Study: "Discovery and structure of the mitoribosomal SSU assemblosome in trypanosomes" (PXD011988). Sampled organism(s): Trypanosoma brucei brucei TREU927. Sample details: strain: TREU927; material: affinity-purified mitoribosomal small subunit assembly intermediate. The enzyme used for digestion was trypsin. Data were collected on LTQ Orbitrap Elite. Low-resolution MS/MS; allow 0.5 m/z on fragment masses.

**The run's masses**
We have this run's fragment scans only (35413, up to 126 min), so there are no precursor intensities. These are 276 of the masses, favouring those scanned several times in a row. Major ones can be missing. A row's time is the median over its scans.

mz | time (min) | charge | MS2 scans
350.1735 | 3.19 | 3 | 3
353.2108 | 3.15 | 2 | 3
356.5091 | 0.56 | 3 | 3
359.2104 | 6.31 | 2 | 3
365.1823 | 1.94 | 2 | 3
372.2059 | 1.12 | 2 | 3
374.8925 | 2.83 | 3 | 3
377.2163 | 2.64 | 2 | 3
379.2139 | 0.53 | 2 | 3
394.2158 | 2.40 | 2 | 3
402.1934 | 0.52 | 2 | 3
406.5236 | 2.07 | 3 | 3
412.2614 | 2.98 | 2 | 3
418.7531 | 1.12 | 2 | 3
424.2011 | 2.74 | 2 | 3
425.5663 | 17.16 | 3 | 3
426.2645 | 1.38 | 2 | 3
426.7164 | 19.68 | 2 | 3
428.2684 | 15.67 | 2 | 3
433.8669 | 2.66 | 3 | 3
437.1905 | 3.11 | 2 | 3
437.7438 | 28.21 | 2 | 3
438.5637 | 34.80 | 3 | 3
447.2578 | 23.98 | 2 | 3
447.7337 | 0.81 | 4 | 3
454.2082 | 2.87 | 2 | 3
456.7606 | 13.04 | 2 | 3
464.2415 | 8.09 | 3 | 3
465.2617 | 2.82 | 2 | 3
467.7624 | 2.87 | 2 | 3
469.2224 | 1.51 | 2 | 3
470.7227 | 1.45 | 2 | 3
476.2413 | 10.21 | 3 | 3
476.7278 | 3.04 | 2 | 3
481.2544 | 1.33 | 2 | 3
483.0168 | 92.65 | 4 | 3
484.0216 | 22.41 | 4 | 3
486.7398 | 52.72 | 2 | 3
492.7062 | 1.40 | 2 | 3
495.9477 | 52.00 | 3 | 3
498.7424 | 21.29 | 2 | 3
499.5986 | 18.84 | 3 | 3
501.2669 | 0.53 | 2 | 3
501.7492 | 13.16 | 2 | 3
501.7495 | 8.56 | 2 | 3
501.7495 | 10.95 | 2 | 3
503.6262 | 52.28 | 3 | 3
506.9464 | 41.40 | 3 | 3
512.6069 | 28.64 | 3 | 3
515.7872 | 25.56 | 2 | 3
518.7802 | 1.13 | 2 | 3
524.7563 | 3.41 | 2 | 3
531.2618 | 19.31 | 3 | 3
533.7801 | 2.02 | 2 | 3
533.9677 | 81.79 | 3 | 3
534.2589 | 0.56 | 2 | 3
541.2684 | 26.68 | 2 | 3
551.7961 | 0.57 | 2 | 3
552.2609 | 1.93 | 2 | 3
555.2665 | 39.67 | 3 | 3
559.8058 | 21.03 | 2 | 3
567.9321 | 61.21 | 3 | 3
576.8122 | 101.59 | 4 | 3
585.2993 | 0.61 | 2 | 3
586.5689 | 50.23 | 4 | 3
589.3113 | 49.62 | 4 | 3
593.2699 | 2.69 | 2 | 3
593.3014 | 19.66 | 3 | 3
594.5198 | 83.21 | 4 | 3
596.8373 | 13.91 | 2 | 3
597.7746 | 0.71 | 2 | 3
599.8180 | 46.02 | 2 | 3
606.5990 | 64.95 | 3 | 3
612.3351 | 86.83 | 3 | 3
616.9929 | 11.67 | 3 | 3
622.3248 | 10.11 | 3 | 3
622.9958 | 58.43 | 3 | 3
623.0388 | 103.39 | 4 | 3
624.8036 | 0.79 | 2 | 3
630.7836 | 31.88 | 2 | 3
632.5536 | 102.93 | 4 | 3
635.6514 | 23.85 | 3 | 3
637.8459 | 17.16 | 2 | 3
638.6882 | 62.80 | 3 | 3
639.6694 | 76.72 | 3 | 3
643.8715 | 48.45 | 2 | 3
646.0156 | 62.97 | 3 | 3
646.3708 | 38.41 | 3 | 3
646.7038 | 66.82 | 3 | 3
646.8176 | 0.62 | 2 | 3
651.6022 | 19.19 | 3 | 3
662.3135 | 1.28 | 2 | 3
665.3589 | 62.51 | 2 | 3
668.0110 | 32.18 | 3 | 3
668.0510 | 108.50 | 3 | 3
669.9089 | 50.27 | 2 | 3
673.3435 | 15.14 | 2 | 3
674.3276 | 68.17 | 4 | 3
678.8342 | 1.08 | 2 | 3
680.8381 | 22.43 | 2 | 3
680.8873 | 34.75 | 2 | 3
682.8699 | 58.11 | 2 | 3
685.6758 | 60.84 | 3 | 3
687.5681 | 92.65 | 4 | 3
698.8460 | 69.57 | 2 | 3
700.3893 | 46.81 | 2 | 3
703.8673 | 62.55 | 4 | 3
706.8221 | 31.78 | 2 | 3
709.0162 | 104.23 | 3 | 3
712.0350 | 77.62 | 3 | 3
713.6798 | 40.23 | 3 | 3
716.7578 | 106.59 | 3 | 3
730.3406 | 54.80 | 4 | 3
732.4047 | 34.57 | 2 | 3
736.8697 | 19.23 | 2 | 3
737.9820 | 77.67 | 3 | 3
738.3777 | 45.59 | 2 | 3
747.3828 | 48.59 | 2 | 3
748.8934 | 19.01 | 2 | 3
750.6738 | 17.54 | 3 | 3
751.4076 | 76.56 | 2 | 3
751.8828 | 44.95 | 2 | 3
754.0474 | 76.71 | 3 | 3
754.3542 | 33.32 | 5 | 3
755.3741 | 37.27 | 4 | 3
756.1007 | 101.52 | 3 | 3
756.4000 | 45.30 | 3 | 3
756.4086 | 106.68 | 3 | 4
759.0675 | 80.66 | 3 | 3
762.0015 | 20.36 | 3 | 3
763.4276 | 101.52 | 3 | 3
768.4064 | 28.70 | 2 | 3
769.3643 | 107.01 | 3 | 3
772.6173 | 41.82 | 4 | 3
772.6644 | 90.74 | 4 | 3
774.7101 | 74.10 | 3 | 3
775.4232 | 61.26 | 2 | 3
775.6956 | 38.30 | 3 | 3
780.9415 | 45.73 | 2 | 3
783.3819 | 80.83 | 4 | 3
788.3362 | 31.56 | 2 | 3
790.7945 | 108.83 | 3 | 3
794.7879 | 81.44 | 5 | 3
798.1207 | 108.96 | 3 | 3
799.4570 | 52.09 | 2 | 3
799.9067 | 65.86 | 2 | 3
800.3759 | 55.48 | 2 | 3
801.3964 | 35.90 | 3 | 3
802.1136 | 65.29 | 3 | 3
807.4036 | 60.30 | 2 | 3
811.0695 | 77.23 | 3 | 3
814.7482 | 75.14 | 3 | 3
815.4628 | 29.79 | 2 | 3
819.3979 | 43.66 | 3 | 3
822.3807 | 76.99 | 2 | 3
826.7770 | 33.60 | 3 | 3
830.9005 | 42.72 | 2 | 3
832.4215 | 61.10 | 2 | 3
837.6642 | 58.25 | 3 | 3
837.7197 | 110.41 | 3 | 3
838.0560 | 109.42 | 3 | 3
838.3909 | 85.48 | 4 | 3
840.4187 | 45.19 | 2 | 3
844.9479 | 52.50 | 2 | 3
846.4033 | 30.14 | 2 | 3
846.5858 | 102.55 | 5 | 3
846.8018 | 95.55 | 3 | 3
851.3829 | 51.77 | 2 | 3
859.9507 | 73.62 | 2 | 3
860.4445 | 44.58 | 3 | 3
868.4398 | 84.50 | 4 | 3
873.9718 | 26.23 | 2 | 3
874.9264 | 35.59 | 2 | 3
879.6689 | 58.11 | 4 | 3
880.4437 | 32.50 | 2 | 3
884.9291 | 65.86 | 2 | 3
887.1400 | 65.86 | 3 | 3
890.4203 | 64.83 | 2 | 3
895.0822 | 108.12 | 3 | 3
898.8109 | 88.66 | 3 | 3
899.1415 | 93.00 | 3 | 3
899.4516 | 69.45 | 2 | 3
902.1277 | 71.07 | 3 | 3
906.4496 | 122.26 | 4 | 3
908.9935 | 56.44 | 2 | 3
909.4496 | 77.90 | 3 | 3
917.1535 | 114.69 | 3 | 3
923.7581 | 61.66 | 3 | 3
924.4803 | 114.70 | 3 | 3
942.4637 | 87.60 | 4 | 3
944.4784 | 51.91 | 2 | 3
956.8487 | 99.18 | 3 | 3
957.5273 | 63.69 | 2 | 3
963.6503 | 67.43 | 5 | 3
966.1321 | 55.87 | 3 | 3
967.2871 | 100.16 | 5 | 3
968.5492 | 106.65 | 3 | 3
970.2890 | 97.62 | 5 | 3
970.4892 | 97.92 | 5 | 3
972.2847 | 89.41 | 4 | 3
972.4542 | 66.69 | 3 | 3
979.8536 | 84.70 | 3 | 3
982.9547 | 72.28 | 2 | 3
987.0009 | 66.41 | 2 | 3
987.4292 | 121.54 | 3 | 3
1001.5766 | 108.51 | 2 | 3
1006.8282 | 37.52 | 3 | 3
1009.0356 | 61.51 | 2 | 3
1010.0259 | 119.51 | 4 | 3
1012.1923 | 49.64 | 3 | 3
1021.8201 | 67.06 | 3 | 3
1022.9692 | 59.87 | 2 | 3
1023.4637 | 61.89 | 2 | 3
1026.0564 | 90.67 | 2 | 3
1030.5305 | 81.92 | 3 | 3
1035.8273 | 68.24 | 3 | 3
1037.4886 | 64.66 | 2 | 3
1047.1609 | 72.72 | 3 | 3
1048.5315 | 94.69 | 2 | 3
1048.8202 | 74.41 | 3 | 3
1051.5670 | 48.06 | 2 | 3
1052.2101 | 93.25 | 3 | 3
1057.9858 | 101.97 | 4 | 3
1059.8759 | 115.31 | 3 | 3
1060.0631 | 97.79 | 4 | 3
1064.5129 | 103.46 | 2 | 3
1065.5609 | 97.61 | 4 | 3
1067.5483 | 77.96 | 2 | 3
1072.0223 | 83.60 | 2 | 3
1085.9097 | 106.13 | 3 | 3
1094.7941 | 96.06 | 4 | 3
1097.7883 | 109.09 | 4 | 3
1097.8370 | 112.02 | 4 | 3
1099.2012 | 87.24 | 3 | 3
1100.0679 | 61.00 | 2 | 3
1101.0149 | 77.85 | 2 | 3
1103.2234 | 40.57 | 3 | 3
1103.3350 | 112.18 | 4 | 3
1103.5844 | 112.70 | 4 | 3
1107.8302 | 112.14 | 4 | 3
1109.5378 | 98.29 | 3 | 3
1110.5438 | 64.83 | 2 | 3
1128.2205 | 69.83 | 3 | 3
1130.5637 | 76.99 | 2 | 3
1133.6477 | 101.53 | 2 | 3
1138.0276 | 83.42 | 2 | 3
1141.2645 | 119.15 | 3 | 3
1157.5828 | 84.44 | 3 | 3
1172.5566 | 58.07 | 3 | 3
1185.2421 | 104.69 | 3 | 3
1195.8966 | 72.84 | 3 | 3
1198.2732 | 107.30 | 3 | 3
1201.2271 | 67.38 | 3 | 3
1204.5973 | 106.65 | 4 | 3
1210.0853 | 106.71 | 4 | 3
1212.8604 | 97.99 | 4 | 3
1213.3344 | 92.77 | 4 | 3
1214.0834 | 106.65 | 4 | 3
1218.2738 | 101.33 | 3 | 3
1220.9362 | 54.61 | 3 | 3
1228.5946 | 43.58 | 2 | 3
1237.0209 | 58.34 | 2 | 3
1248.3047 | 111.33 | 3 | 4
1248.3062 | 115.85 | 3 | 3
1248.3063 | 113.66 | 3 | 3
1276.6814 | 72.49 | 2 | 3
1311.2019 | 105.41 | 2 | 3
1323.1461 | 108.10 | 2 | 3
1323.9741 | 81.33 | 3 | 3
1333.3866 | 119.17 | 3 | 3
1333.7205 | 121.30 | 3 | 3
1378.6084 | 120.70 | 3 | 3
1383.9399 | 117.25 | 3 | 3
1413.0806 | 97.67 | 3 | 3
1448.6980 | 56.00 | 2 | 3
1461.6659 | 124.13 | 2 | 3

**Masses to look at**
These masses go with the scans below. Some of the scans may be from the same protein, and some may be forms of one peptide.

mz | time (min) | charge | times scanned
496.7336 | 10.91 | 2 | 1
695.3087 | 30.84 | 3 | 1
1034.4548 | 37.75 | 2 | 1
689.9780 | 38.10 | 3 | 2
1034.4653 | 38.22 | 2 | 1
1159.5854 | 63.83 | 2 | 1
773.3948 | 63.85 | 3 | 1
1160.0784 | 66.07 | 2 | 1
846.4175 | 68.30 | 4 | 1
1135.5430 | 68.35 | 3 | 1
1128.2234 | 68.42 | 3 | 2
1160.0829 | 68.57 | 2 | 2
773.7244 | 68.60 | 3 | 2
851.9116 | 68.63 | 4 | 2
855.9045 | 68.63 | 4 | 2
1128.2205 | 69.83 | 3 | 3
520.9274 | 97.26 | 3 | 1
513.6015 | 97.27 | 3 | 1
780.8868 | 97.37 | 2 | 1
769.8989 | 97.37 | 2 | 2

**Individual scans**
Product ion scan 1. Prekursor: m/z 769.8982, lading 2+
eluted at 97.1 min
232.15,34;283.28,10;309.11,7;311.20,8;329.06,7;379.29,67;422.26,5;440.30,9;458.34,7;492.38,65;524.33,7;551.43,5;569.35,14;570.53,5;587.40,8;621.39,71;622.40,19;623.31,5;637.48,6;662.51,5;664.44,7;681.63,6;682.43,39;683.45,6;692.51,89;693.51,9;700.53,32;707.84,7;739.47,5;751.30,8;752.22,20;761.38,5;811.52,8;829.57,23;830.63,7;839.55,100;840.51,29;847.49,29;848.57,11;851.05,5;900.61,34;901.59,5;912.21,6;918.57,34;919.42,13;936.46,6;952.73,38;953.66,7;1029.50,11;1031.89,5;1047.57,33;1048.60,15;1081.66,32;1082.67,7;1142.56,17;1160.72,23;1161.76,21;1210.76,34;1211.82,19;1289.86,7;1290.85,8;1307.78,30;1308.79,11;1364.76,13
Labelled peaks:
| m/z | ion |
|---|---|
| 232.15 | y2 |
| 379.29 | y3 |
| 492.38 | y4 |
| 621.39 | y5 |
| 692.51 | y6 |
| 839.55 | y7 |
| 952.73 | y8 |
| 1081.66 | y9 |
| 1210.76 | y10 |
| 662.51 | y11^2+ |
| 458.34 | b5 |
| 587.40 | b6 |
| 700.53 | b7 |
| 847.49 | b8 |
| 918.57 | b9 |
| 1047.57 | b10 |
| 1160.72 | b11 |
| 1307.78 | b12 |
| 1364.76 | b13 |
| 311.20 | b4-H2O |
| 440.30 | b5-H2O |
| 569.35 | b6-H2O |
| 682.43 | b7-H2O |
| 829.57 | b8-H2O |
| 900.61 | b9-H2O |
| 1029.50 | b10-H2O |
| 1289.86 | b12-H2O |
| 570.53 | b6-H2O isotope |
| 622.40 | y5 isotope |
| 693.51 | y6 isotope |
| 830.63 | b8-H2O isotope |
| 840.51 | y7 isotope |
| 848.57 | b8 isotope |
| 901.59 | b9-H2O isotope |
| 919.42 | b9 isotope |
| 953.66 | y8 isotope |
| 1048.60 | b10 isotope |
| 1082.67 | y9 isotope |
| 1161.76 | b11 isotope |
| 1211.82 | y10 isotope |
| 1308.79 | b12 isotope |
Leading candidate: GGTIEELFAELFGR
Confidence: 99%

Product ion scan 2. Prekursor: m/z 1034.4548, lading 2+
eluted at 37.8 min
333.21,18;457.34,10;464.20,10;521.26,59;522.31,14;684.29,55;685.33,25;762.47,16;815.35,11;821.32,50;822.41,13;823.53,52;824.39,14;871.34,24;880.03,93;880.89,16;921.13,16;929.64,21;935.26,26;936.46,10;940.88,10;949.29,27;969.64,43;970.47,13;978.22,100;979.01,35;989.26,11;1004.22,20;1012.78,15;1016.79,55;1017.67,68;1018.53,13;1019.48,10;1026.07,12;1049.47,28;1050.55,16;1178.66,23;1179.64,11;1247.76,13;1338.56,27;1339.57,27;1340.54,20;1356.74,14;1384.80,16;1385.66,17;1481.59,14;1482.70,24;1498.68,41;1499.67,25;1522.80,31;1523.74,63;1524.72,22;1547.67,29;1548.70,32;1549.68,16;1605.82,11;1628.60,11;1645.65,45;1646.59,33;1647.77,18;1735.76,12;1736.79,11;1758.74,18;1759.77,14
Labelled peaks:
| m/z | ion |
|---|---|
| 333.21 | y3 |
| 464.20 | y4 |
| 521.26 | y5 |
| 684.29 | y6 |
| 821.32 | y7 |
| 1049.47 | y9 |
| 1338.56 | y11 |
| 1498.68 | y12 |
| 1645.65 | y13 |
| 823.53 | y13^2+ |
| 1758.74 | y14 |
| 880.03 | y14^2+ |
| 929.64 | y15^2+ |
| 978.22 | y16^2+ |
| 1547.67 | b12 |
| 1735.76 | b14 |
| 1481.59 | y12-NH3 |
| 1628.60 | y13-NH3 |
| 522.31 | y5 isotope |
| 685.33 | y6 isotope |
| 822.41 | y7 isotope |
| 1050.55 | y9 isotope |
| 1339.57 | y11 isotope |
| 1499.67 | y12 isotope |
| 1548.70 | b12 isotope |
| 1646.59 | y13 isotope |
| 1736.79 | b14 isotope |
| 1759.77 | y14 isotope |
Leading candidate: IPVIFC[Carbamidomethyl]C[Carbamidomethyl]ENNHYGMGTR
Confidence: 90%

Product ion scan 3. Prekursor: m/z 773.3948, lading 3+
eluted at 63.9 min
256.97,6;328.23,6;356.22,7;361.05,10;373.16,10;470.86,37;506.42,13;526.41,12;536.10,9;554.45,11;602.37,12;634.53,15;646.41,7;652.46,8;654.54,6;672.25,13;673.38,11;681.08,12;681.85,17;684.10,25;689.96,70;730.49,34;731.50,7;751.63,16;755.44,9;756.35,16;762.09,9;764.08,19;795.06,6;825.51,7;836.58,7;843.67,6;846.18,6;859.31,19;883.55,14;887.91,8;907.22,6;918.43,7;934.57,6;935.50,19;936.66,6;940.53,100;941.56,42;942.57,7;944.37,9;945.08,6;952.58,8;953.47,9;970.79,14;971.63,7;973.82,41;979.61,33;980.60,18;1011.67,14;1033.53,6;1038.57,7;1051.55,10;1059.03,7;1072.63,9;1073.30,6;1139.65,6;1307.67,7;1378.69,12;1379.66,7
Labelled peaks:
| m/z | ion |
|---|---|
| 602.37 | y5 |
| 673.38 | y6 |
| 730.49 | y7 |
| 843.67 | y8 |
| 940.53 | y9 |
| 470.86 | y9^2+ |
| 1011.67 | y10 |
| 506.42 | y10^2+ |
| 1139.65 | y11 |
| 634.53 | y13^2+ |
| 684.10 | y14^2+ |
| 952.58 | b9 |
| 1051.55 | b10 |
| 1307.67 | b13 |
| 654.54 | b13^2+ |
| 1378.69 | b14 |
| 689.96 | b14^2+ |
| 795.06 | b16^2+ |
| 859.31 | b18^2+ |
| 944.37 | b20^2+ |
| 979.61 | b21^2+ |
| 1072.63 | b22^2+ |
| 825.51 | y8-H2O |
| 373.16 | b3-H2O |
| 1033.53 | b10-H2O |
| 681.08 | b14-H2O^2+ |
| 970.79 | b21-H2O^2+ |
| 731.50 | y7 isotope |
| 941.56 | y9 isotope |
| 1379.66 | b14 isotope |
Leading candidate: ENFYGGNGIVGAQAPLGAGLAWR
Confidence: 99%

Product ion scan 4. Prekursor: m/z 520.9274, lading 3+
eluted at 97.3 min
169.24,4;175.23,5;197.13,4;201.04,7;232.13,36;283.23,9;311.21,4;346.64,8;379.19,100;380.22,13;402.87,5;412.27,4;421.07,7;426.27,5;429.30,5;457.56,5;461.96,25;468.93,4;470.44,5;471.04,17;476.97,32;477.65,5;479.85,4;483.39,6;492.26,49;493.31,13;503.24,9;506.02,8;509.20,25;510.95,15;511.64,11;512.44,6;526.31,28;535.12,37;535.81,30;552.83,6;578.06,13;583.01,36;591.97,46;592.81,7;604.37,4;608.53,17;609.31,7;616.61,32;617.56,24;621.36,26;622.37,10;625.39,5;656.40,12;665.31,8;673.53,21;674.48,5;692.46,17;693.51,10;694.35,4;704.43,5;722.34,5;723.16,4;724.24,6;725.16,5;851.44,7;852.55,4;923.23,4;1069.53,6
Against scan 1, this peptide measures about 21.98 Da heavier. Shared peaks include scan 1's y2, y3, y4, y5 and y6. Moved by the same mass, divided by the ion's charge: scan 1's b7 to 722.34, b10 to 1069.53, y11^2+ to 673.53.
Labelled peaks:
| m/z | ion |
|---|---|
| 175.23 | y1 |
| 232.13 | y2 |
| 379.19 | y3 |
| 492.26 | y4 |
| 621.36 | y5 |
| 692.46 | y6 |
| 346.64 | y6^2+ |
| 476.97 | y8^2+ |
| 616.61 | y10^2+ |
| 673.53 | y11^2+ |
| 722.34 | b7 |
| 471.04 | b9^2+ |
| 1069.53 | b10 |
| 535.12 | b10^2+ |
| 591.97 | b11^2+ |
| 604.37 | y5-NH3 |
| 851.44 | b8-H2O |
| 426.27 | b8-H2O^2+ |
| 461.96 | b9-H2O^2+ |
| 526.31 | b10-H2O^2+ |
| 583.01 | b11-H2O^2+ |
| 656.40 | b12-H2O^2+ |
| 380.22 | y3 isotope |
| 493.31 | y4 isotope |
| 622.37 | y5 isotope |
| 852.55 | b8-H2O isotope |
Leading candidate: GGTIEELFAELFGR with a sodium ion in place of a proton (+21.982 Da) (unlocalised)
Confidence: 90%

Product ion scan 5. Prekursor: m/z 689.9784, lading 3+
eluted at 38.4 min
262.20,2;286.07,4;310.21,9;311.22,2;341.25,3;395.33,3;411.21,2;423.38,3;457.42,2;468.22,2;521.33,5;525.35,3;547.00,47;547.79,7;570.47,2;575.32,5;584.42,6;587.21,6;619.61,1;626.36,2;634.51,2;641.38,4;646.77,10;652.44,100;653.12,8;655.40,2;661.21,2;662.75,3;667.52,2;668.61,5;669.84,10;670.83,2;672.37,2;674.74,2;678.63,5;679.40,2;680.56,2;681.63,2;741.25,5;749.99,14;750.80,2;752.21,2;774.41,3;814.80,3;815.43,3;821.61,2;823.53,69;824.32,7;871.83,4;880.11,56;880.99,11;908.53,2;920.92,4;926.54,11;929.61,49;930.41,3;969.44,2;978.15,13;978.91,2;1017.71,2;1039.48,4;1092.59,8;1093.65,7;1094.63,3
The same neutral mass as scan 2, in a different charge state. The peaks in common include that scan's y5, y13^2+, y14^2+, y15^2+ and y16^2+.
Labelled peaks:
| m/z | ion |
|---|---|
| 521.33 | y5 |
| 525.35 | y9^2+ |
| 669.84 | y11^2+ |
| 749.99 | y12^2+ |
| 823.53 | y13^2+ |
| 880.11 | y14^2+ |
| 929.61 | y15^2+ |
| 978.15 | y16^2+ |
| 652.44 | y16^3+ |
| 310.21 | b3 |
| 423.38 | b4 |
| 774.41 | b12^2+ |
| 646.77 | y16-NH3^3+ or y16-H2O^3+ |
Leading candidate: IPVIFC[Carbamidomethyl]C[Carbamidomethyl]ENNHYGMGTR
Confidence: 99%

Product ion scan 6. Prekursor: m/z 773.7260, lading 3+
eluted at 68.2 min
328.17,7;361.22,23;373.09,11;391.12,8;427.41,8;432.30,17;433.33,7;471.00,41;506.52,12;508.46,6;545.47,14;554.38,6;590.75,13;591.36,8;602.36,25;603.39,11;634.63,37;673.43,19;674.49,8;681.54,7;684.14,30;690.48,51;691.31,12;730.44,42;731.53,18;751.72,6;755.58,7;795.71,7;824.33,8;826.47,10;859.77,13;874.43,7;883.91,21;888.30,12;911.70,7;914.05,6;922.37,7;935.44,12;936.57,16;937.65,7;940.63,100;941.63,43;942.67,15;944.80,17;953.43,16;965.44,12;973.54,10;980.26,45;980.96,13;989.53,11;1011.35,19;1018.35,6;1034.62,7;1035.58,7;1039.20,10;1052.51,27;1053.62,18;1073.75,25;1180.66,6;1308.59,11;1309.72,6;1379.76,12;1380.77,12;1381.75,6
Relative to scan 3, the neutral mass is about 0.99 Da heavier. Shared peaks include that scan's y5, y6, y7, y9, y9^2+, y10^2+, y13^2+ and y14^2+.
Labelled peaks:
| m/z | ion |
|---|---|
| 361.22 | y2 |
| 432.30 | y3 |
| 545.47 | y4 |
| 602.36 | y5 |
| 673.43 | y6 |
| 730.44 | y7 |
| 940.63 | y9 |
| 471.00 | y9^2+ |
| 506.52 | y10^2+ |
| 634.63 | y13^2+ |
| 684.14 | y14^2+ |
| 883.91 | y19^2+ |
| 965.44 | y20^2+ |
| 391.12 | b3 |
| 554.38 | b4 |
| 953.43 | b9 |
| 1052.51 | b10 |
| 1180.66 | b12 |
| 590.75 | b12^2+ |
| 1308.59 | b13 |
| 1379.76 | b14 |
| 690.48 | b14^2+ |
| 795.71 | b16^2+ |
| 824.33 | b17^2+ |
| 859.77 | b18^2+ |
| 888.30 | b19^2+ |
| 944.80 | b20^2+ |
| 980.26 | b21^2+ |
| 373.09 | b3-H2O |
| 935.44 | b9-H2O |
| 1034.62 | b10-H2O |
| 681.54 | b14-H2O^2+ |
| 826.47 | y17^2+ or y8-NH3 |
| 433.33 | y3 isotope |
| 603.39 | y5 isotope |
| 674.49 | y6 isotope |
| 731.53 | y7 isotope |
| 941.63 | y9 isotope |
| 1053.62 | b10 isotope |
| 1309.72 | b13 isotope |
| 1380.77 | b14 isotope |
Leading candidate: ENFYGGN[Deamidated]GIVGAQAPLGAGLAWR
Confidence: 95%

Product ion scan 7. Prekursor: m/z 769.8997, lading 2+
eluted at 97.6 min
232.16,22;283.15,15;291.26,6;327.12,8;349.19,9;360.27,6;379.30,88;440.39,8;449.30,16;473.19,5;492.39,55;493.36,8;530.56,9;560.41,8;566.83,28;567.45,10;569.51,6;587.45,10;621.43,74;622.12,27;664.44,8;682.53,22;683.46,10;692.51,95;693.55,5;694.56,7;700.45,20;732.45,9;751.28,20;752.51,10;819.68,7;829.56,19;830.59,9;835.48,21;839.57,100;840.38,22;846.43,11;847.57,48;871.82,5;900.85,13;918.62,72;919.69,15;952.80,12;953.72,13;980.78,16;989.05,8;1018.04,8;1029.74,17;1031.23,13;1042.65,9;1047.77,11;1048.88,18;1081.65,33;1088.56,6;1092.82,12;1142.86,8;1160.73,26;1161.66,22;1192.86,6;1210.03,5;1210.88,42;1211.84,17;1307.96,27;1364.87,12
The same precursor as scan 1 and at about the same time. The peaks in common include that scan's y3, y4, y5, y6, y7, y8, y9 and y10.
Labelled peaks:
| m/z | ion |
|---|---|
| 232.16 | y2 |
| 379.30 | y3 |
| 492.39 | y4 |
| 621.43 | y5 |
| 692.51 | y6 |
| 839.57 | y7 |
| 952.80 | y8 |
| 1081.65 | y9 |
| 1210.88 | y10 |
| 587.45 | b6 |
| 700.45 | b7 |
| 847.57 | b8 |
| 918.62 | b9 |
| 1047.77 | b10 |
| 1160.73 | b11 |
| 1364.87 | b13 |
| 1192.86 | y10-H2O |
| 440.39 | b5-H2O |
| 569.51 | b6-H2O |
| 682.53 | b7-H2O |
| 829.56 | b8-H2O |
| 819.68 | a8 |
| 493.36 | y4 isotope |
| 683.46 | b7-H2O isotope |
| 693.55 | y6 isotope |
| 830.59 | b8-H2O isotope |
| 840.38 | y7 isotope |
| 919.69 | b9 isotope |
| 1161.66 | b11 isotope |
| 1211.84 | y10 isotope |
Leading candidate: GGTIEELFAELFGR
Confidence: 90%

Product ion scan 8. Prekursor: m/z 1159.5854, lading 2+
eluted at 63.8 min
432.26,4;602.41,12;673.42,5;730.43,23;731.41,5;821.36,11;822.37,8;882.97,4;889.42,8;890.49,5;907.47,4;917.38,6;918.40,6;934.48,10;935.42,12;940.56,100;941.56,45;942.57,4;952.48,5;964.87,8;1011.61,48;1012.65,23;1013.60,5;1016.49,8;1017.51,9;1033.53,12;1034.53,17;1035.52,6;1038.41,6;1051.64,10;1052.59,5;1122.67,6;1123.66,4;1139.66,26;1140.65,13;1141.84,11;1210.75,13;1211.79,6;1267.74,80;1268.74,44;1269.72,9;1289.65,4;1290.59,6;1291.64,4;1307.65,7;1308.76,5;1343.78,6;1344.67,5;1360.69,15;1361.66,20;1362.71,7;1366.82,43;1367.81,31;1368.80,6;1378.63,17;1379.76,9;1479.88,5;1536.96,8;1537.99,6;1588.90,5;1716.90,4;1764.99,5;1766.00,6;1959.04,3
The same neutral mass as scan 3, in a different charge state and at about the same time. Recurring here: that scan's b13, b14, y5, y6, y7, y9, y10 and y11.
Labelled peaks:
| m/z | ion |
|---|---|
| 432.26 | y3 |
| 602.41 | y5 |
| 673.42 | y6 |
| 730.43 | y7 |
| 940.56 | y9 |
| 1011.61 | y10 |
| 1139.66 | y11 |
| 1210.75 | y12 |
| 1267.74 | y13 |
| 1366.82 | y14 |
| 1479.88 | y15 |
| 1536.96 | y16 |
| 1764.99 | y19 |
| 882.97 | y19^2+ |
| 952.48 | b9 |
| 1051.64 | b10 |
| 1307.65 | b13 |
| 1378.63 | b14 |
| 1588.90 | b16 |
| 1716.90 | b18 |
| 1122.67 | y11-NH3 |
| 821.36 | b8-H2O |
| 934.48 | b9-H2O |
| 935.42 | b9-NH3 |
| 1033.53 | b10-H2O |
| 1034.53 | b10-NH3 |
| 1289.65 | b13-H2O |
| 1290.59 | b13-NH3 |
| 1360.69 | b14-H2O |
| 1361.66 | b14-NH3 |
| 731.41 | y7 isotope |
| 941.56 | y9 isotope |
| 1012.65 | y10 isotope |
| 1035.52 | b10-NH3 isotope |
| 1052.59 | b10 isotope |
| 1123.66 | y11-NH3 isotope |
| 1140.65 | y11 isotope |
| 1211.79 | y12 isotope |
| 1268.74 | y13 isotope |
| 1291.64 | b13-NH3 isotope |
| 1308.76 | b13 isotope |
| 1362.71 | b14-NH3 isotope |
| 1367.81 | y14 isotope |
| 1379.76 | b14 isotope |
| 1537.99 | y16 isotope |
| 1766.00 | y19 isotope |
Leading candidate: ENFYGGNGIVGAQAPLGAGLAWR
Confidence: 99%

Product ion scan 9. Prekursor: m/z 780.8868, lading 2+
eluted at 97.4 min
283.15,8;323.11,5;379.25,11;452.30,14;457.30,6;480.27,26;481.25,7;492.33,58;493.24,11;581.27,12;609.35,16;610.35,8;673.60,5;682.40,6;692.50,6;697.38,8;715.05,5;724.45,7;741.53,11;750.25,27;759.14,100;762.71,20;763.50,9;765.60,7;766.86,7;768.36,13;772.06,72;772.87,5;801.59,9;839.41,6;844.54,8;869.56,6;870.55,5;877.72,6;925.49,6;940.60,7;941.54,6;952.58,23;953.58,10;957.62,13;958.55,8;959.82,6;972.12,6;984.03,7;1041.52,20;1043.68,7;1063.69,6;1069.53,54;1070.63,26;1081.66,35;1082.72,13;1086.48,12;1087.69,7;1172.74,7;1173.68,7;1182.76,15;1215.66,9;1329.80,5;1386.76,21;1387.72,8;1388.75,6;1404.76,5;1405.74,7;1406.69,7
The same neutral mass as scan 4, in a different charge state and at about the same time. Shared peaks include that scan's b10, y3, y4, y6 and y11^2+.
Labelled peaks:
| m/z | ion |
|---|---|
| 379.25 | y3 |
| 492.33 | y4 |
| 692.50 | y6 |
| 839.41 | y7 |
| 952.58 | y8 |
| 1081.66 | y9 |
| 673.60 | y11^2+ |
| 480.27 | b5 |
| 609.35 | b6 |
| 869.56 | b8 |
| 940.60 | b9 |
| 1069.53 | b10 |
| 1182.76 | b11 |
| 1329.80 | b12 |
| 1386.76 | b13 |
| 1063.69 | y9-H2O |
| 1215.66 | y10-NH3 |
| 452.30 | a5 |
| 581.27 | a6 |
| 1041.52 | a10 |
| 772.06 | precursor-H2O^2+ |
| 481.25 | b5 isotope |
| 493.24 | y4 isotope |
| 610.35 | b6 isotope |
| 953.58 | y8 isotope |
| 1070.63 | b10 isotope |
| 1082.72 | y9 isotope |
| 1387.72 | b13 isotope |
Leading candidate: GGTIEELFAELFGR with a sodium ion in place of a proton (+21.982 Da); the site is not settled
Confidence: 90%

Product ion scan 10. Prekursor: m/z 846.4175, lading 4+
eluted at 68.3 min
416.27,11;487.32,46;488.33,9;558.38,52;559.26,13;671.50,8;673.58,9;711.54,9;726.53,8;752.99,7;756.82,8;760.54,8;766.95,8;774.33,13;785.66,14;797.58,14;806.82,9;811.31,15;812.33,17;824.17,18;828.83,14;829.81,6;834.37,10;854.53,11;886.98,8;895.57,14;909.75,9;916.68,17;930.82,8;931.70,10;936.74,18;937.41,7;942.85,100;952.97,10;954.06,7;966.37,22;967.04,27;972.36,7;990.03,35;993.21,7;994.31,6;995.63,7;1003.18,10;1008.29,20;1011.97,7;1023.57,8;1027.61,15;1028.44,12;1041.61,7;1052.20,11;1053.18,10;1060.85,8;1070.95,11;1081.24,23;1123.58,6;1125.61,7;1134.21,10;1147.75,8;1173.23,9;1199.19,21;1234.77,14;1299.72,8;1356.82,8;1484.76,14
Labelled peaks:
| m/z | ion |
|---|---|
| 416.27 | y3 |
| 487.32 | y4 |
| 558.38 | y5 |
| 671.50 | y6 |
| 785.66 | y7 |
| 916.68 | y8 |
| 930.82 | y17^2+ |
| 1081.24 | y21^2+ |
| 811.31 | b8 |
| 726.53 | b14^2+ |
| 797.58 | b16^2+ |
| 854.53 | b17^2+ |
| 1060.85 | b21^2+ |
| 1134.21 | b22^2+ |
| 1299.72 | b25^2+ |
| 1356.82 | b26^2+ |
| 1041.61 | b10-H2O |
| 895.57 | y16^2+ or b9-NH3 |
| 488.33 | y4 isotope |
| 559.26 | y5 isotope |
Leading candidate: DKPSNVAVTFYGDGAANQGQVFEAMNIAALQR
Confidence: 99%

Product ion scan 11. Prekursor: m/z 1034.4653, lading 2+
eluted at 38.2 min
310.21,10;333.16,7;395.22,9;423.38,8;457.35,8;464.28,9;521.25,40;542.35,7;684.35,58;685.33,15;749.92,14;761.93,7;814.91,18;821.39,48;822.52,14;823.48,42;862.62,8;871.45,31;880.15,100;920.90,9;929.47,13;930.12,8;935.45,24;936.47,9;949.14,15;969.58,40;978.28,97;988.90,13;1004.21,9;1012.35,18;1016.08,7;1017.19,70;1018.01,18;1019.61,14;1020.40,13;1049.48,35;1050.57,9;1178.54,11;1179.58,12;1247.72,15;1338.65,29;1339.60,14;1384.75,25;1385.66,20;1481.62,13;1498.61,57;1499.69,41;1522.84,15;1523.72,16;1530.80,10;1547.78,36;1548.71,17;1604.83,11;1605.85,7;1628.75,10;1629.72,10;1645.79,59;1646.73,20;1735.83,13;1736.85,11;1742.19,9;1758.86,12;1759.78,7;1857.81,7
The same neutral mass as scan 5, at another charge and at about the same time. Shared peaks include that scan's b3, b4, y5, y12^2+, y13^2+, y14^2+, y15^2+ and y16^2+.
Labelled peaks:
| m/z | ion |
|---|---|
| 333.16 | y3 |
| 464.28 | y4 |
| 521.25 | y5 |
| 684.35 | y6 |
| 821.39 | y7 |
| 935.45 | y8 |
| 1049.48 | y9 |
| 1178.54 | y10 |
| 1338.65 | y11 |
| 1498.61 | y12 |
| 749.92 | y12^2+ |
| 1645.79 | y13 |
| 823.48 | y13^2+ |
| 1758.86 | y14 |
| 880.15 | y14^2+ |
| 1857.81 | y15 |
| 929.47 | y15^2+ |
| 978.28 | y16^2+ |
| 310.21 | b3 |
| 423.38 | b4 |
| 1019.61 | b8 |
| 1247.72 | b10 |
| 1384.75 | b11 |
| 1547.78 | b12 |
| 1604.83 | b13 |
| 1735.83 | b14 |
| 1481.62 | y12-NH3 |
| 1628.75 | y13-NH3 |
| 542.35 | a5 |
| 862.62 | a7 |
| 685.33 | y6 isotope |
| 822.52 | y7 isotope |
| 936.47 | y8 isotope |
| 1050.57 | y9 isotope |
| 1339.60 | y11 isotope |
| 1385.66 | b11 isotope |
| 1499.69 | y12 isotope |
| 1548.71 | b12 isotope |
| 1605.85 | b13 isotope |
| 1629.72 | y13-NH3 isotope |
| 1646.73 | y13 isotope |
| 1736.85 | b14 isotope |
| 1759.78 | y14 isotope |
Leading candidate: IPVIFC[Carbamidomethyl]C[Carbamidomethyl]ENNHYGMGTR
Confidence: 99%

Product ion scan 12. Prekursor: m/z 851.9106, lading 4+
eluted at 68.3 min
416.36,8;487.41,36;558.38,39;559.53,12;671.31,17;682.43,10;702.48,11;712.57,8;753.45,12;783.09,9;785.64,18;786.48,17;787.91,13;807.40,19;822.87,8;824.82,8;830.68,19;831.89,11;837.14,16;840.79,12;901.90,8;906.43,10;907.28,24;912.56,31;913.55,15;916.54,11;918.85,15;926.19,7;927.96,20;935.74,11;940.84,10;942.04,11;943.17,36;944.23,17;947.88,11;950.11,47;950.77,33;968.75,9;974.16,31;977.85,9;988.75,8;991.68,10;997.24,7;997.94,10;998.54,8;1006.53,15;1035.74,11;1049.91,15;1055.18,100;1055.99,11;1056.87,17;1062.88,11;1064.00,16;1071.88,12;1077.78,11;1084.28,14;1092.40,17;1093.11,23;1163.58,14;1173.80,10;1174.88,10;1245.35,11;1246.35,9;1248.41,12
Labelled peaks: no assignments
Leading candidate: no confident match

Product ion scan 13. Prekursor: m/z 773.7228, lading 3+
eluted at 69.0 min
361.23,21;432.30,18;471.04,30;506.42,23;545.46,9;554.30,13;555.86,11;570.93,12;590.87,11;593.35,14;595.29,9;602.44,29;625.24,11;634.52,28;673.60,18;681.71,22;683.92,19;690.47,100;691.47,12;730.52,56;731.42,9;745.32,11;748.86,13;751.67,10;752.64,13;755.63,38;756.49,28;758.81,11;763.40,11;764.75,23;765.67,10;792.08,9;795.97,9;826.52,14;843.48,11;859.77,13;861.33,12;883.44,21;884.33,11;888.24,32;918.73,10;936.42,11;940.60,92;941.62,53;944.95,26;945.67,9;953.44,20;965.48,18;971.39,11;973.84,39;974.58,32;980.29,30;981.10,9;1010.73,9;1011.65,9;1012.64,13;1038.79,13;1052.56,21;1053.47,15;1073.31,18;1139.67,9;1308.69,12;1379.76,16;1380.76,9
The same precursor as scan 6. Recurring here: that scan's y5, y6, y7, y9, y9^2+, y10^2+, y13^2+ and y14^2+.
Labelled peaks:
| m/z | ion |
|---|---|
| 361.23 | y2 |
| 432.30 | y3 |
| 545.46 | y4 |
| 602.44 | y5 |
| 673.60 | y6 |
| 730.52 | y7 |
| 843.48 | y8 |
| 940.60 | y9 |
| 471.04 | y9^2+ |
| 1011.65 | y10 |
| 506.42 | y10^2+ |
| 1139.67 | y11 |
| 634.52 | y13^2+ |
| 683.92 | y14^2+ |
| 1038.79 | y21^2+ |
| 554.30 | b4 |
| 953.44 | b9 |
| 1052.56 | b10 |
| 590.87 | b12^2+ |
| 1308.69 | b13 |
| 1379.76 | b14 |
| 690.47 | b14^2+ |
| 859.77 | b18^2+ |
| 888.24 | b19^2+ |
| 980.29 | b21^2+ |
| 1073.31 | b22^2+ |
| 593.35 | b5-H2O |
| 936.42 | b9-NH3 |
| 826.52 | y17^2+ or y8-NH3 |
| 731.42 | y7 isotope |
| 941.62 | y9 isotope |
| 1053.47 | b10 isotope |
| 1380.76 | b14 isotope |
Leading candidate: ENFYGGN[Deamidated]GIVGAQAPLGAGLAWR
Confidence: 95%

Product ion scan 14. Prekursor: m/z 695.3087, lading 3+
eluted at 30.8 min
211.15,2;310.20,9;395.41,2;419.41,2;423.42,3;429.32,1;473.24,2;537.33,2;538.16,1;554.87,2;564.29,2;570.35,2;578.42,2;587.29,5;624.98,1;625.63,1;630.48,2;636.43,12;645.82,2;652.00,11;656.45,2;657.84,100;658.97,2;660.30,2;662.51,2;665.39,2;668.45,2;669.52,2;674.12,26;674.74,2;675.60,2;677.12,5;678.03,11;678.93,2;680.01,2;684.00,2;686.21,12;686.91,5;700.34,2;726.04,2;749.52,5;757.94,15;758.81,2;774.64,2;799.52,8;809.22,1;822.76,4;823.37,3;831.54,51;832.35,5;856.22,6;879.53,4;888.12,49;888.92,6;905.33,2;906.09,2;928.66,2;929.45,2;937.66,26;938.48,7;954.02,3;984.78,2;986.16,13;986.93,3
Compared with scan 11, the neutral mass is about 15.99 Da heavier. Recurring here: that scan's b3 and b4. Moved by the same mass, divided by the ion's charge: scan 11's y5 to 537.33, y12^2+ to 757.94, y13^2+ to 831.54, y14^2+ to 888.12, y15^2+ to 937.66.
Labelled peaks:
| m/z | ion |
|---|---|
| 537.33 | y5 |
| 678.03 | y11^2+ |
| 757.94 | y12^2+ |
| 831.54 | y13^2+ |
| 888.12 | y14^2+ |
| 937.66 | y15^2+ |
| 986.16 | y16^2+ |
| 657.84 | y16^3+ |
| 310.20 | b3 |
| 423.42 | b4 |
| 570.35 | b5 |
| 774.64 | b12^2+ |
| 652.00 | y16-H2O^3+ or y16-NH3^3+ |
Leading candidate: IPVIFC[Carbamidomethyl]C[Carbamidomethyl]ENNHYGM[Oxidation]GTR
Confidence: 99%

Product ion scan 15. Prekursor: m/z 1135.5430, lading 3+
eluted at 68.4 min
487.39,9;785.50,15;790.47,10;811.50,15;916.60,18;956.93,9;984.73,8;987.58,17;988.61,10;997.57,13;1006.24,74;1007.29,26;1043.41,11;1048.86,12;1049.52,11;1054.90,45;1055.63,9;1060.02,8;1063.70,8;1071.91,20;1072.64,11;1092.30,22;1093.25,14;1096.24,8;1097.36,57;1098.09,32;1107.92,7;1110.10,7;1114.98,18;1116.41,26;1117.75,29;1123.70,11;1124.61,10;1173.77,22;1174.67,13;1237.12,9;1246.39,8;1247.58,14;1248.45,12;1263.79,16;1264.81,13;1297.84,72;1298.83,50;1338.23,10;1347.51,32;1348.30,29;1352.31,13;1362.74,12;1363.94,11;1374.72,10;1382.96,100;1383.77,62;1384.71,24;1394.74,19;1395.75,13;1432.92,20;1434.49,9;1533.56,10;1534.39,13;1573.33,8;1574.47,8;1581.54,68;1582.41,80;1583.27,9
Labelled peaks: no assignments
Leading candidate: no peptide assigned

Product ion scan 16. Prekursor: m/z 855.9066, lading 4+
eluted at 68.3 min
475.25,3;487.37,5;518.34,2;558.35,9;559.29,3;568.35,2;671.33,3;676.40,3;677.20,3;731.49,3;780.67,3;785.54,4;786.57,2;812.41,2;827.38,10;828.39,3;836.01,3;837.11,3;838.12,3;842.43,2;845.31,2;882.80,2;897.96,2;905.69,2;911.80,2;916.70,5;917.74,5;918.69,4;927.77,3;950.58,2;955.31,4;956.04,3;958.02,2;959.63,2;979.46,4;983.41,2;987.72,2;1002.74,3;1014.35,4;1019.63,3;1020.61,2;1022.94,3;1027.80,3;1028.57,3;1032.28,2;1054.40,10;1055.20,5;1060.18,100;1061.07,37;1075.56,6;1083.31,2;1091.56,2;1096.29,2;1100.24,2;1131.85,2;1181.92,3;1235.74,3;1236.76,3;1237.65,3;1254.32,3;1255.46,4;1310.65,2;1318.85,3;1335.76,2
Labelled peaks:
| m/z | ion |
|---|---|
| 487.37 | y4 |
| 558.35 | y5 |
| 671.33 | y6 |
| 785.54 | y7 |
| 916.70 | y8 |
| 987.72 | y9 |
| 1100.24 | y21^2+ |
| 1060.18 | b21^2+ |
| 559.29 | y5 isotope |
| 786.57 | y7 isotope |
Leading candidate: DKPSNVAVTFYGDGAANQGQVFEAMNIAALQR + a potassium ion in place of a proton (+37.956 Da) (site open)
Confidence: 40%
Other candidates: none of these - 60%

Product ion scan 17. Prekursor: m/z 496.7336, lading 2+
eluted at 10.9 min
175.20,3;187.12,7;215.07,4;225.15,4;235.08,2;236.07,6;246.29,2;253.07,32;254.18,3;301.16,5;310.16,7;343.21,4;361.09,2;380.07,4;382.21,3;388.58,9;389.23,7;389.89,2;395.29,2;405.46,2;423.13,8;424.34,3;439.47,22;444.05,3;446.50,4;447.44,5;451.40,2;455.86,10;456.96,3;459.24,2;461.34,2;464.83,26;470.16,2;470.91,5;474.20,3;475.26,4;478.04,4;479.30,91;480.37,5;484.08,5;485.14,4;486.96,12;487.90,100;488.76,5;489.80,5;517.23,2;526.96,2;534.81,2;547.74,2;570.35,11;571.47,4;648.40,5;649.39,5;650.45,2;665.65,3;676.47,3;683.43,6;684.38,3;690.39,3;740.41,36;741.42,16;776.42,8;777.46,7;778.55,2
Labelled peaks:
| m/z | ion |
|---|---|
| 175.20 | y1 |
| 683.43 | y5 |
| 740.41 | y6 |
| 439.47 | y7^2+ |
| 253.07 | b2 |
| 310.16 | b3 |
| 235.08 | b2-H2O |
| 225.15 | a2 |
| 395.29 | a4 |
| 570.35 | y4 or b5 |
| 487.90 | precursor-H2O^2+ |
| 684.38 | y5 isotope |
| 741.42 | y6 isotope |
Leading candidate: DHGLFM[Oxidation]TR
Confidence: 99%

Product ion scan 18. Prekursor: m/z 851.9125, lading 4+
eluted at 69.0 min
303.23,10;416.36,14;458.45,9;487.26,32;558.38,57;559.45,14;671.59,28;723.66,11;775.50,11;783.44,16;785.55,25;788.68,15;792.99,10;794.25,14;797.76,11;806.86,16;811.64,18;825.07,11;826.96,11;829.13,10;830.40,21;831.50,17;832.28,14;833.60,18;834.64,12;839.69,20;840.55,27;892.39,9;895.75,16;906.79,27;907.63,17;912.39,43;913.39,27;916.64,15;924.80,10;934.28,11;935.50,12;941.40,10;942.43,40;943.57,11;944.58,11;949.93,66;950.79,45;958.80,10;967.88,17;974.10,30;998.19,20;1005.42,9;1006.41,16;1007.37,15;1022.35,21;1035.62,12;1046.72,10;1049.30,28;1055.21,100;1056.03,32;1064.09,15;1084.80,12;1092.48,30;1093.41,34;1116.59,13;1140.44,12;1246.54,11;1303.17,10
Labelled peaks: no assignments
Leading candidate: no reliable match

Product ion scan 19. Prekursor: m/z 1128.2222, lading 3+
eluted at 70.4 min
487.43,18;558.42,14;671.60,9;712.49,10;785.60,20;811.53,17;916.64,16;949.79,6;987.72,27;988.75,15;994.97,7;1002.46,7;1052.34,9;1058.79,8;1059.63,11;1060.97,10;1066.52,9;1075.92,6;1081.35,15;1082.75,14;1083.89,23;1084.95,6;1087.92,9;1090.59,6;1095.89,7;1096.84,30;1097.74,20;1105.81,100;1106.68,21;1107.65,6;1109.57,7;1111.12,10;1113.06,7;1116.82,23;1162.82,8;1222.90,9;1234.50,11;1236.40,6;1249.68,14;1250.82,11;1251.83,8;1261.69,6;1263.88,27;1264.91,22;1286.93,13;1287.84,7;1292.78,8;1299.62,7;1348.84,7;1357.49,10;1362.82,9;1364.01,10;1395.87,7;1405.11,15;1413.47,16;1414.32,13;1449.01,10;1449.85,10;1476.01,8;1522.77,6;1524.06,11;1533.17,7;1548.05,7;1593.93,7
The same neutral mass as scan 10, in a different charge state, but 2 min later. The peaks in common include scan 10's b21^2+, b25^2+, y4, y5, y6, y7, y8 and y21^2+.
Labelled peaks:
| m/z | ion |
|---|---|
| 487.43 | y4 |
| 558.42 | y5 |
| 671.60 | y6 |
| 785.60 | y7 |
| 916.64 | y8 |
| 987.72 | y9 |
| 1116.82 | y10 |
| 1263.88 | y11 |
| 1362.82 | y12 |
| 1548.05 | y14 |
| 1081.35 | y21^2+ |
| 1162.82 | y22^2+ |
| 1236.40 | y23^2+ |
| 1286.93 | y24^2+ |
| 712.49 | b7 |
| 811.53 | b8 |
| 1059.63 | b10 |
| 1522.77 | b15 |
| 1593.93 | b16 |
| 1060.97 | b21^2+ |
| 1234.50 | b24^2+ |
| 1299.62 | b25^2+ |
| 1413.47 | b27^2+ |
| 1449.01 | b28^2+ |
| 1261.69 | b12-H2O |
| 988.75 | y9 isotope |
| 1264.91 | y11 isotope |
Leading candidate: DKPSNVAVTFYGDGAANQGQVFEAMNIAALQR
Confidence: 99%

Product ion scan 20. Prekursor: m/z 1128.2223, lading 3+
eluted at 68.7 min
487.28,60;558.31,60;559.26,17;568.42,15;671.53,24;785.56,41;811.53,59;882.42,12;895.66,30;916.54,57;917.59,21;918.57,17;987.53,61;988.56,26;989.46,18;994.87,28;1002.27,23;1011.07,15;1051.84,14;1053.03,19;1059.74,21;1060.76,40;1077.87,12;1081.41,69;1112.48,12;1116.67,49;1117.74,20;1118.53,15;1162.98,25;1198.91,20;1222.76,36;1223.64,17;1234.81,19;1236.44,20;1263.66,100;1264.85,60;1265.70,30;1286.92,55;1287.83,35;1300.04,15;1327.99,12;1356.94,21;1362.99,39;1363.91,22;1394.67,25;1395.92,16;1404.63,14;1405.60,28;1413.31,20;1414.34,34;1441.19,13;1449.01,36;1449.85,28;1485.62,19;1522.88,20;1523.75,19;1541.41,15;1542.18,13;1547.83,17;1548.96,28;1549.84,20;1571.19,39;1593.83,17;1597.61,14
Same precursor as scan 19, but 2 min earlier. The peaks in common include scan 19's y10, y11, y12, y14, y21^2+, y22^2+, y23^2+ and y24^2+.
Labelled peaks:
| m/z | ion |
|---|---|
| 487.28 | y4 |
| 558.31 | y5 |
| 671.53 | y6 |
| 785.56 | y7 |
| 916.54 | y8 |
| 987.53 | y9 |
| 1116.67 | y10 |
| 1263.66 | y11 |
| 1362.99 | y12 |
| 1547.83 | y14 |
| 895.66 | y16^2+ |
| 1081.41 | y21^2+ |
| 1162.98 | y22^2+ |
| 1236.44 | y23^2+ |
| 1286.92 | y24^2+ |
| 811.53 | b8 |
| 1059.74 | b10 |
| 1222.76 | b11 |
| 1394.67 | b13 |
| 1522.88 | b15 |
| 1593.83 | b16 |
| 1011.07 | b20^2+ |
| 1060.76 | b21^2+ |
| 1198.91 | b23^2+ |
| 1300.04 | b25^2+ |
| 1356.94 | b26^2+ |
| 1413.31 | b27^2+ |
| 1449.01 | b28^2+ |
| 559.26 | y5 isotope |
| 917.59 | y8 isotope |
| 988.56 | y9 isotope |
| 1117.74 | y10 isotope |
| 1223.64 | b11 isotope |
| 1264.85 | y11 isotope |
| 1363.91 | y12 isotope |
| 1523.75 | b15 isotope |
Leading candidate: DKPSNVAVTFYGDGAANQGQVFEAMNIAALQR
Confidence: 99%

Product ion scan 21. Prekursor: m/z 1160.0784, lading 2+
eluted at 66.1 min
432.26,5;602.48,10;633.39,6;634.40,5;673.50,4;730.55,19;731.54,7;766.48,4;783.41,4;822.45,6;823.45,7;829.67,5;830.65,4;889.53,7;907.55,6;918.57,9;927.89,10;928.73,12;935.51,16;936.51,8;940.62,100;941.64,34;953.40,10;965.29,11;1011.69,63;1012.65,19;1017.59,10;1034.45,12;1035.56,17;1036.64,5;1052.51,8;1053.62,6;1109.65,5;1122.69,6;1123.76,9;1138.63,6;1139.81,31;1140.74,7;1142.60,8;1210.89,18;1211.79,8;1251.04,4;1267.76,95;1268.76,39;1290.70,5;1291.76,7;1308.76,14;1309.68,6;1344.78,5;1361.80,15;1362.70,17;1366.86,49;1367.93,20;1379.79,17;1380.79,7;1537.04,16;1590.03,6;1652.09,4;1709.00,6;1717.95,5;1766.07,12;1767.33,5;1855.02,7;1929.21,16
The same neutral mass as scan 13, in a different charge state, but 3 min earlier. Recurring here: scan 13's b14, y3, y5, y6, y7, y9, y10 and y11.
Labelled peaks:
| m/z | ion |
|---|---|
| 432.26 | y3 |
| 602.48 | y5 |
| 673.50 | y6 |
| 730.55 | y7 |
| 940.62 | y9 |
| 1011.69 | y10 |
| 1139.81 | y11 |
| 1210.89 | y12 |
| 1267.76 | y13 |
| 1366.86 | y14 |
| 1537.04 | y16 |
| 1652.09 | y17 |
| 1709.00 | y18 |
| 1766.07 | y19 |
| 1929.21 | y20 |
| 965.29 | y20^2+ |
| 783.41 | b7 |
| 953.40 | b9 |
| 1052.51 | b10 |
| 1109.65 | b11 |
| 1308.76 | b13 |
| 1379.79 | b14 |
| 1590.03 | b16 |
| 1717.95 | b18 |
| 1122.69 | y11-NH3 |
| 766.48 | b7-NH3 |
| 822.45 | b8-H2O |
| 823.45 | b8-NH3 |
| 935.51 | b9-H2O |
| 1034.45 | b10-H2O |
| 1035.56 | b10-NH3 |
| 1290.70 | b13-H2O |
| 1291.76 | b13-NH3 |
| 1361.80 | b14-H2O |
| 1362.70 | b14-NH3 |
| 731.54 | y7 isotope |
| 941.64 | y9 isotope |
| 1012.65 | y10 isotope |
| 1036.64 | b10-NH3 isotope |
| 1053.62 | b10 isotope |
| 1140.74 | y11 isotope |
| 1211.79 | y12 isotope |
| 1268.76 | y13 isotope |
| 1309.68 | b13 isotope |
| 1367.93 | y14 isotope |
| 1380.79 | b14 isotope |
Leading candidate: ENFYGGN[Deamidated]GIVGAQAPLGAGLAWR
Confidence: 95%

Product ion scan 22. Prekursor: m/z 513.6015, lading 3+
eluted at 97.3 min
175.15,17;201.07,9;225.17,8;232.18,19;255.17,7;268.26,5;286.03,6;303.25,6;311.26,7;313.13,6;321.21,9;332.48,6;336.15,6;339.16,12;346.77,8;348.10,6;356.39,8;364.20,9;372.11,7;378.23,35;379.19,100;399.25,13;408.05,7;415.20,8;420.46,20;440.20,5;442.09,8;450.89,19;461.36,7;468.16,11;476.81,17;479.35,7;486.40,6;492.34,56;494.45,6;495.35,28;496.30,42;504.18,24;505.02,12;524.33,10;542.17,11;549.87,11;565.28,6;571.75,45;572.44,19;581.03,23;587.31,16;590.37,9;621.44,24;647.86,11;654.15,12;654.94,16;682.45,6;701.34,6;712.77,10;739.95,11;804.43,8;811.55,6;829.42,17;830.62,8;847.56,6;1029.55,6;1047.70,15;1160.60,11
Same neutral mass as scan 1, in a different charge state and at about the same time. Recurring here: scan 1's b6, b8, b11, y2, y3, y4 and y5.
Labelled peaks:
| m/z | ion |
|---|---|
| 175.15 | y1 |
| 232.18 | y2 |
| 379.19 | y3 |
| 492.34 | y4 |
| 621.44 | y5 |
| 346.77 | y6^2+ |
| 420.46 | y7^2+ |
| 476.81 | y8^2+ |
| 712.77 | y12^2+ |
| 587.31 | b6 |
| 847.56 | b8 |
| 524.33 | b10^2+ |
| 1160.60 | b11 |
| 581.03 | b11^2+ |
| 440.20 | b5-H2O |
| 682.45 | b7-H2O |
| 829.42 | b8-H2O |
| 415.20 | b8-H2O^2+ |
| 450.89 | b9-H2O^2+ |
| 1029.55 | b10-H2O |
| 571.75 | b11-H2O^2+ |
Leading candidate: GGTIEELFAELFGR
Confidence: 99%

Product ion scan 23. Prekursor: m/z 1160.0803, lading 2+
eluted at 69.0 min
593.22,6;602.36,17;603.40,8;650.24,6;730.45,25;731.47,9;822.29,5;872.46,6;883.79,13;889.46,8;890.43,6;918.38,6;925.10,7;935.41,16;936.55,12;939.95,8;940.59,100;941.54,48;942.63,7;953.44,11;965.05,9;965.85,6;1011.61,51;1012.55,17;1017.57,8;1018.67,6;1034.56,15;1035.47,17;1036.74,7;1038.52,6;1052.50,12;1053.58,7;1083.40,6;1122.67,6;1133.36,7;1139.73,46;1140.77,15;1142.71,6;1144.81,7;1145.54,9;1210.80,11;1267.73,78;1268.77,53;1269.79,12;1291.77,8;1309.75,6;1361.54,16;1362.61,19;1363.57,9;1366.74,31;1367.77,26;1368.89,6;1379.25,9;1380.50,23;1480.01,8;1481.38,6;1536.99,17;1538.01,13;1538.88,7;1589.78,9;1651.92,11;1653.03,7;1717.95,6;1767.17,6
The same neutral mass as scan 13, in a different charge state and at about the same time. The peaks in common include scan 13's b9, b10, y5, y7, y9, y10, y11 and y21^2+.
Labelled peaks:
| m/z | ion |
|---|---|
| 602.36 | y5 |
| 730.45 | y7 |
| 940.59 | y9 |
| 1011.61 | y10 |
| 1139.73 | y11 |
| 1210.80 | y12 |
| 1267.73 | y13 |
| 1366.74 | y14 |
| 1480.01 | y15 |
| 1536.99 | y16 |
| 1651.92 | y17 |
| 883.79 | y19^2+ |
| 965.05 | y20^2+ |
| 1038.52 | y21^2+ |
| 953.44 | b9 |
| 1052.50 | b10 |
| 1589.78 | b16 |
| 1717.95 | b18 |
| 1122.67 | y11-NH3 |
| 593.22 | b5-H2O |
| 650.24 | b6-H2O |
| 822.29 | b8-H2O |
| 935.41 | b9-H2O |
| 1034.56 | b10-H2O |
| 1035.47 | b10-NH3 |
| 1362.61 | b14-NH3 |
| 603.40 | y5 isotope |
| 731.47 | y7 isotope |
| 936.55 | b9-H2O isotope |
| 941.54 | y9 isotope |
| 1012.55 | y10 isotope |
| 1053.58 | b10 isotope |
| 1140.77 | y11 isotope |
| 1268.77 | y13 isotope |
| 1363.57 | b14-NH3 isotope |
| 1367.77 | y14 isotope |
| 1538.01 | y16 isotope |
| 1653.03 | y17 isotope |
Leading candidate: ENFYGGN[Deamidated]GIVGAQAPLGAGLAWR
Confidence: 95%

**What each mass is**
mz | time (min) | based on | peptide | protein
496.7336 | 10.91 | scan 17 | DHGLFM[Oxidation]TR | pyruvate dehydrogenase (acetyl-transferring) (Q388X3)
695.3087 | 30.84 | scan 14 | IPVIFC[Carbamidomethyl]C[Carbamidomethyl]ENNHYGM[Oxidation]GTR | pyruvate dehydrogenase (acetyl-transferring) (Q388X3)
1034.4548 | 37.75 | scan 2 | IPVIFC[Carbamidomethyl]C[Carbamidomethyl]ENNHYGMGTR | pyruvate dehydrogenase (acetyl-transferring) (Q388X3)
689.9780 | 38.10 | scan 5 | IPVIFC[Carbamidomethyl]C[Carbamidomethyl]ENNHYGMGTR | pyruvate dehydrogenase (acetyl-transferring) (Q388X3)
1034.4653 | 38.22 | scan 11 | IPVIFC[Carbamidomethyl]C[Carbamidomethyl]ENNHYGMGTR | pyruvate dehydrogenase (acetyl-transferring) (Q388X3)
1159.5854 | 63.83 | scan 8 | ENFYGGNGIVGAQAPLGAGLAWR | pyruvate dehydrogenase (acetyl-transferring) (Q388X3)
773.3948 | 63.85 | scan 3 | ENFYGGNGIVGAQAPLGAGLAWR | pyruvate dehydrogenase (acetyl-transferring) (Q388X3)
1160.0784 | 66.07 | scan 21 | ENFYGGN[Deamidated]GIVGAQAPLGAGLAWR | pyruvate dehydrogenase (acetyl-transferring) (Q388X3)
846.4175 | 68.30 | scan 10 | DKPSNVAVTFYGDGAANQGQVFEAMNIAALQR | pyruvate dehydrogenase (acetyl-transferring) (Q388X3)
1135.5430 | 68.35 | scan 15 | no label | -
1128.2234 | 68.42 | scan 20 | DKPSNVAVTFYGDGAANQGQVFEAMNIAALQR | pyruvate dehydrogenase (acetyl-transferring) (Q388X3)
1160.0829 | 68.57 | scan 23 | ENFYGGN[Deamidated]GIVGAQAPLGAGLAWR | pyruvate dehydrogenase (acetyl-transferring) (Q388X3)
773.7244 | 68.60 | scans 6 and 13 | ENFYGGN[Deamidated]GIVGAQAPLGAGLAWR | pyruvate dehydrogenase (acetyl-transferring) (Q388X3)
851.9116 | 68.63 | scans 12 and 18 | no label | -
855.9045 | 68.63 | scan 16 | DKPSNVAVTFYGDGAANQGQVFEAMNIAALQR and a potassium ion in place of a proton (+37.956 Da), position not fixed by the fragments (only a guess) | pyruvate dehydrogenase (acetyl-transferring) (Q388X3), if the peptide is right
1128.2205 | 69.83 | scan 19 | DKPSNVAVTFYGDGAANQGQVFEAMNIAALQR | pyruvate dehydrogenase (acetyl-transferring) (Q388X3)
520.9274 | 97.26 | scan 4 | GGTIEELFAELFGR, carrying a sodium ion in place of a proton (+21.982 Da) at an undetermined site | pyruvate dehydrogenase (acetyl-transferring) (Q388X3)
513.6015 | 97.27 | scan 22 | GGTIEELFAELFGR | pyruvate dehydrogenase (acetyl-transferring) (Q388X3)
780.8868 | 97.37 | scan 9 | GGTIEELFAELFGR and a sodium ion in place of a proton (+21.982 Da), position not fixed by the fragments | pyruvate dehydrogenase (acetyl-transferring) (Q388X3)
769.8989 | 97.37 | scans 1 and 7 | GGTIEELFAELFGR | pyruvate dehydrogenase (acetyl-transferring) (Q388X3)

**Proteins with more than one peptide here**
- Scans 1, 2, 3, 4, 5, 6, 7, 8, 9, 10, 11, 13, 14, 17, 19, 20, 21, 22 and 23: 5 peptides of pyruvate dehydrogenase (acetyl-transferring) (Tb10.389.0890, Q388X3). These scans cover residues 106-127, 146-168 and 175-223 of its 378 residues. Scan 16 may belong here too.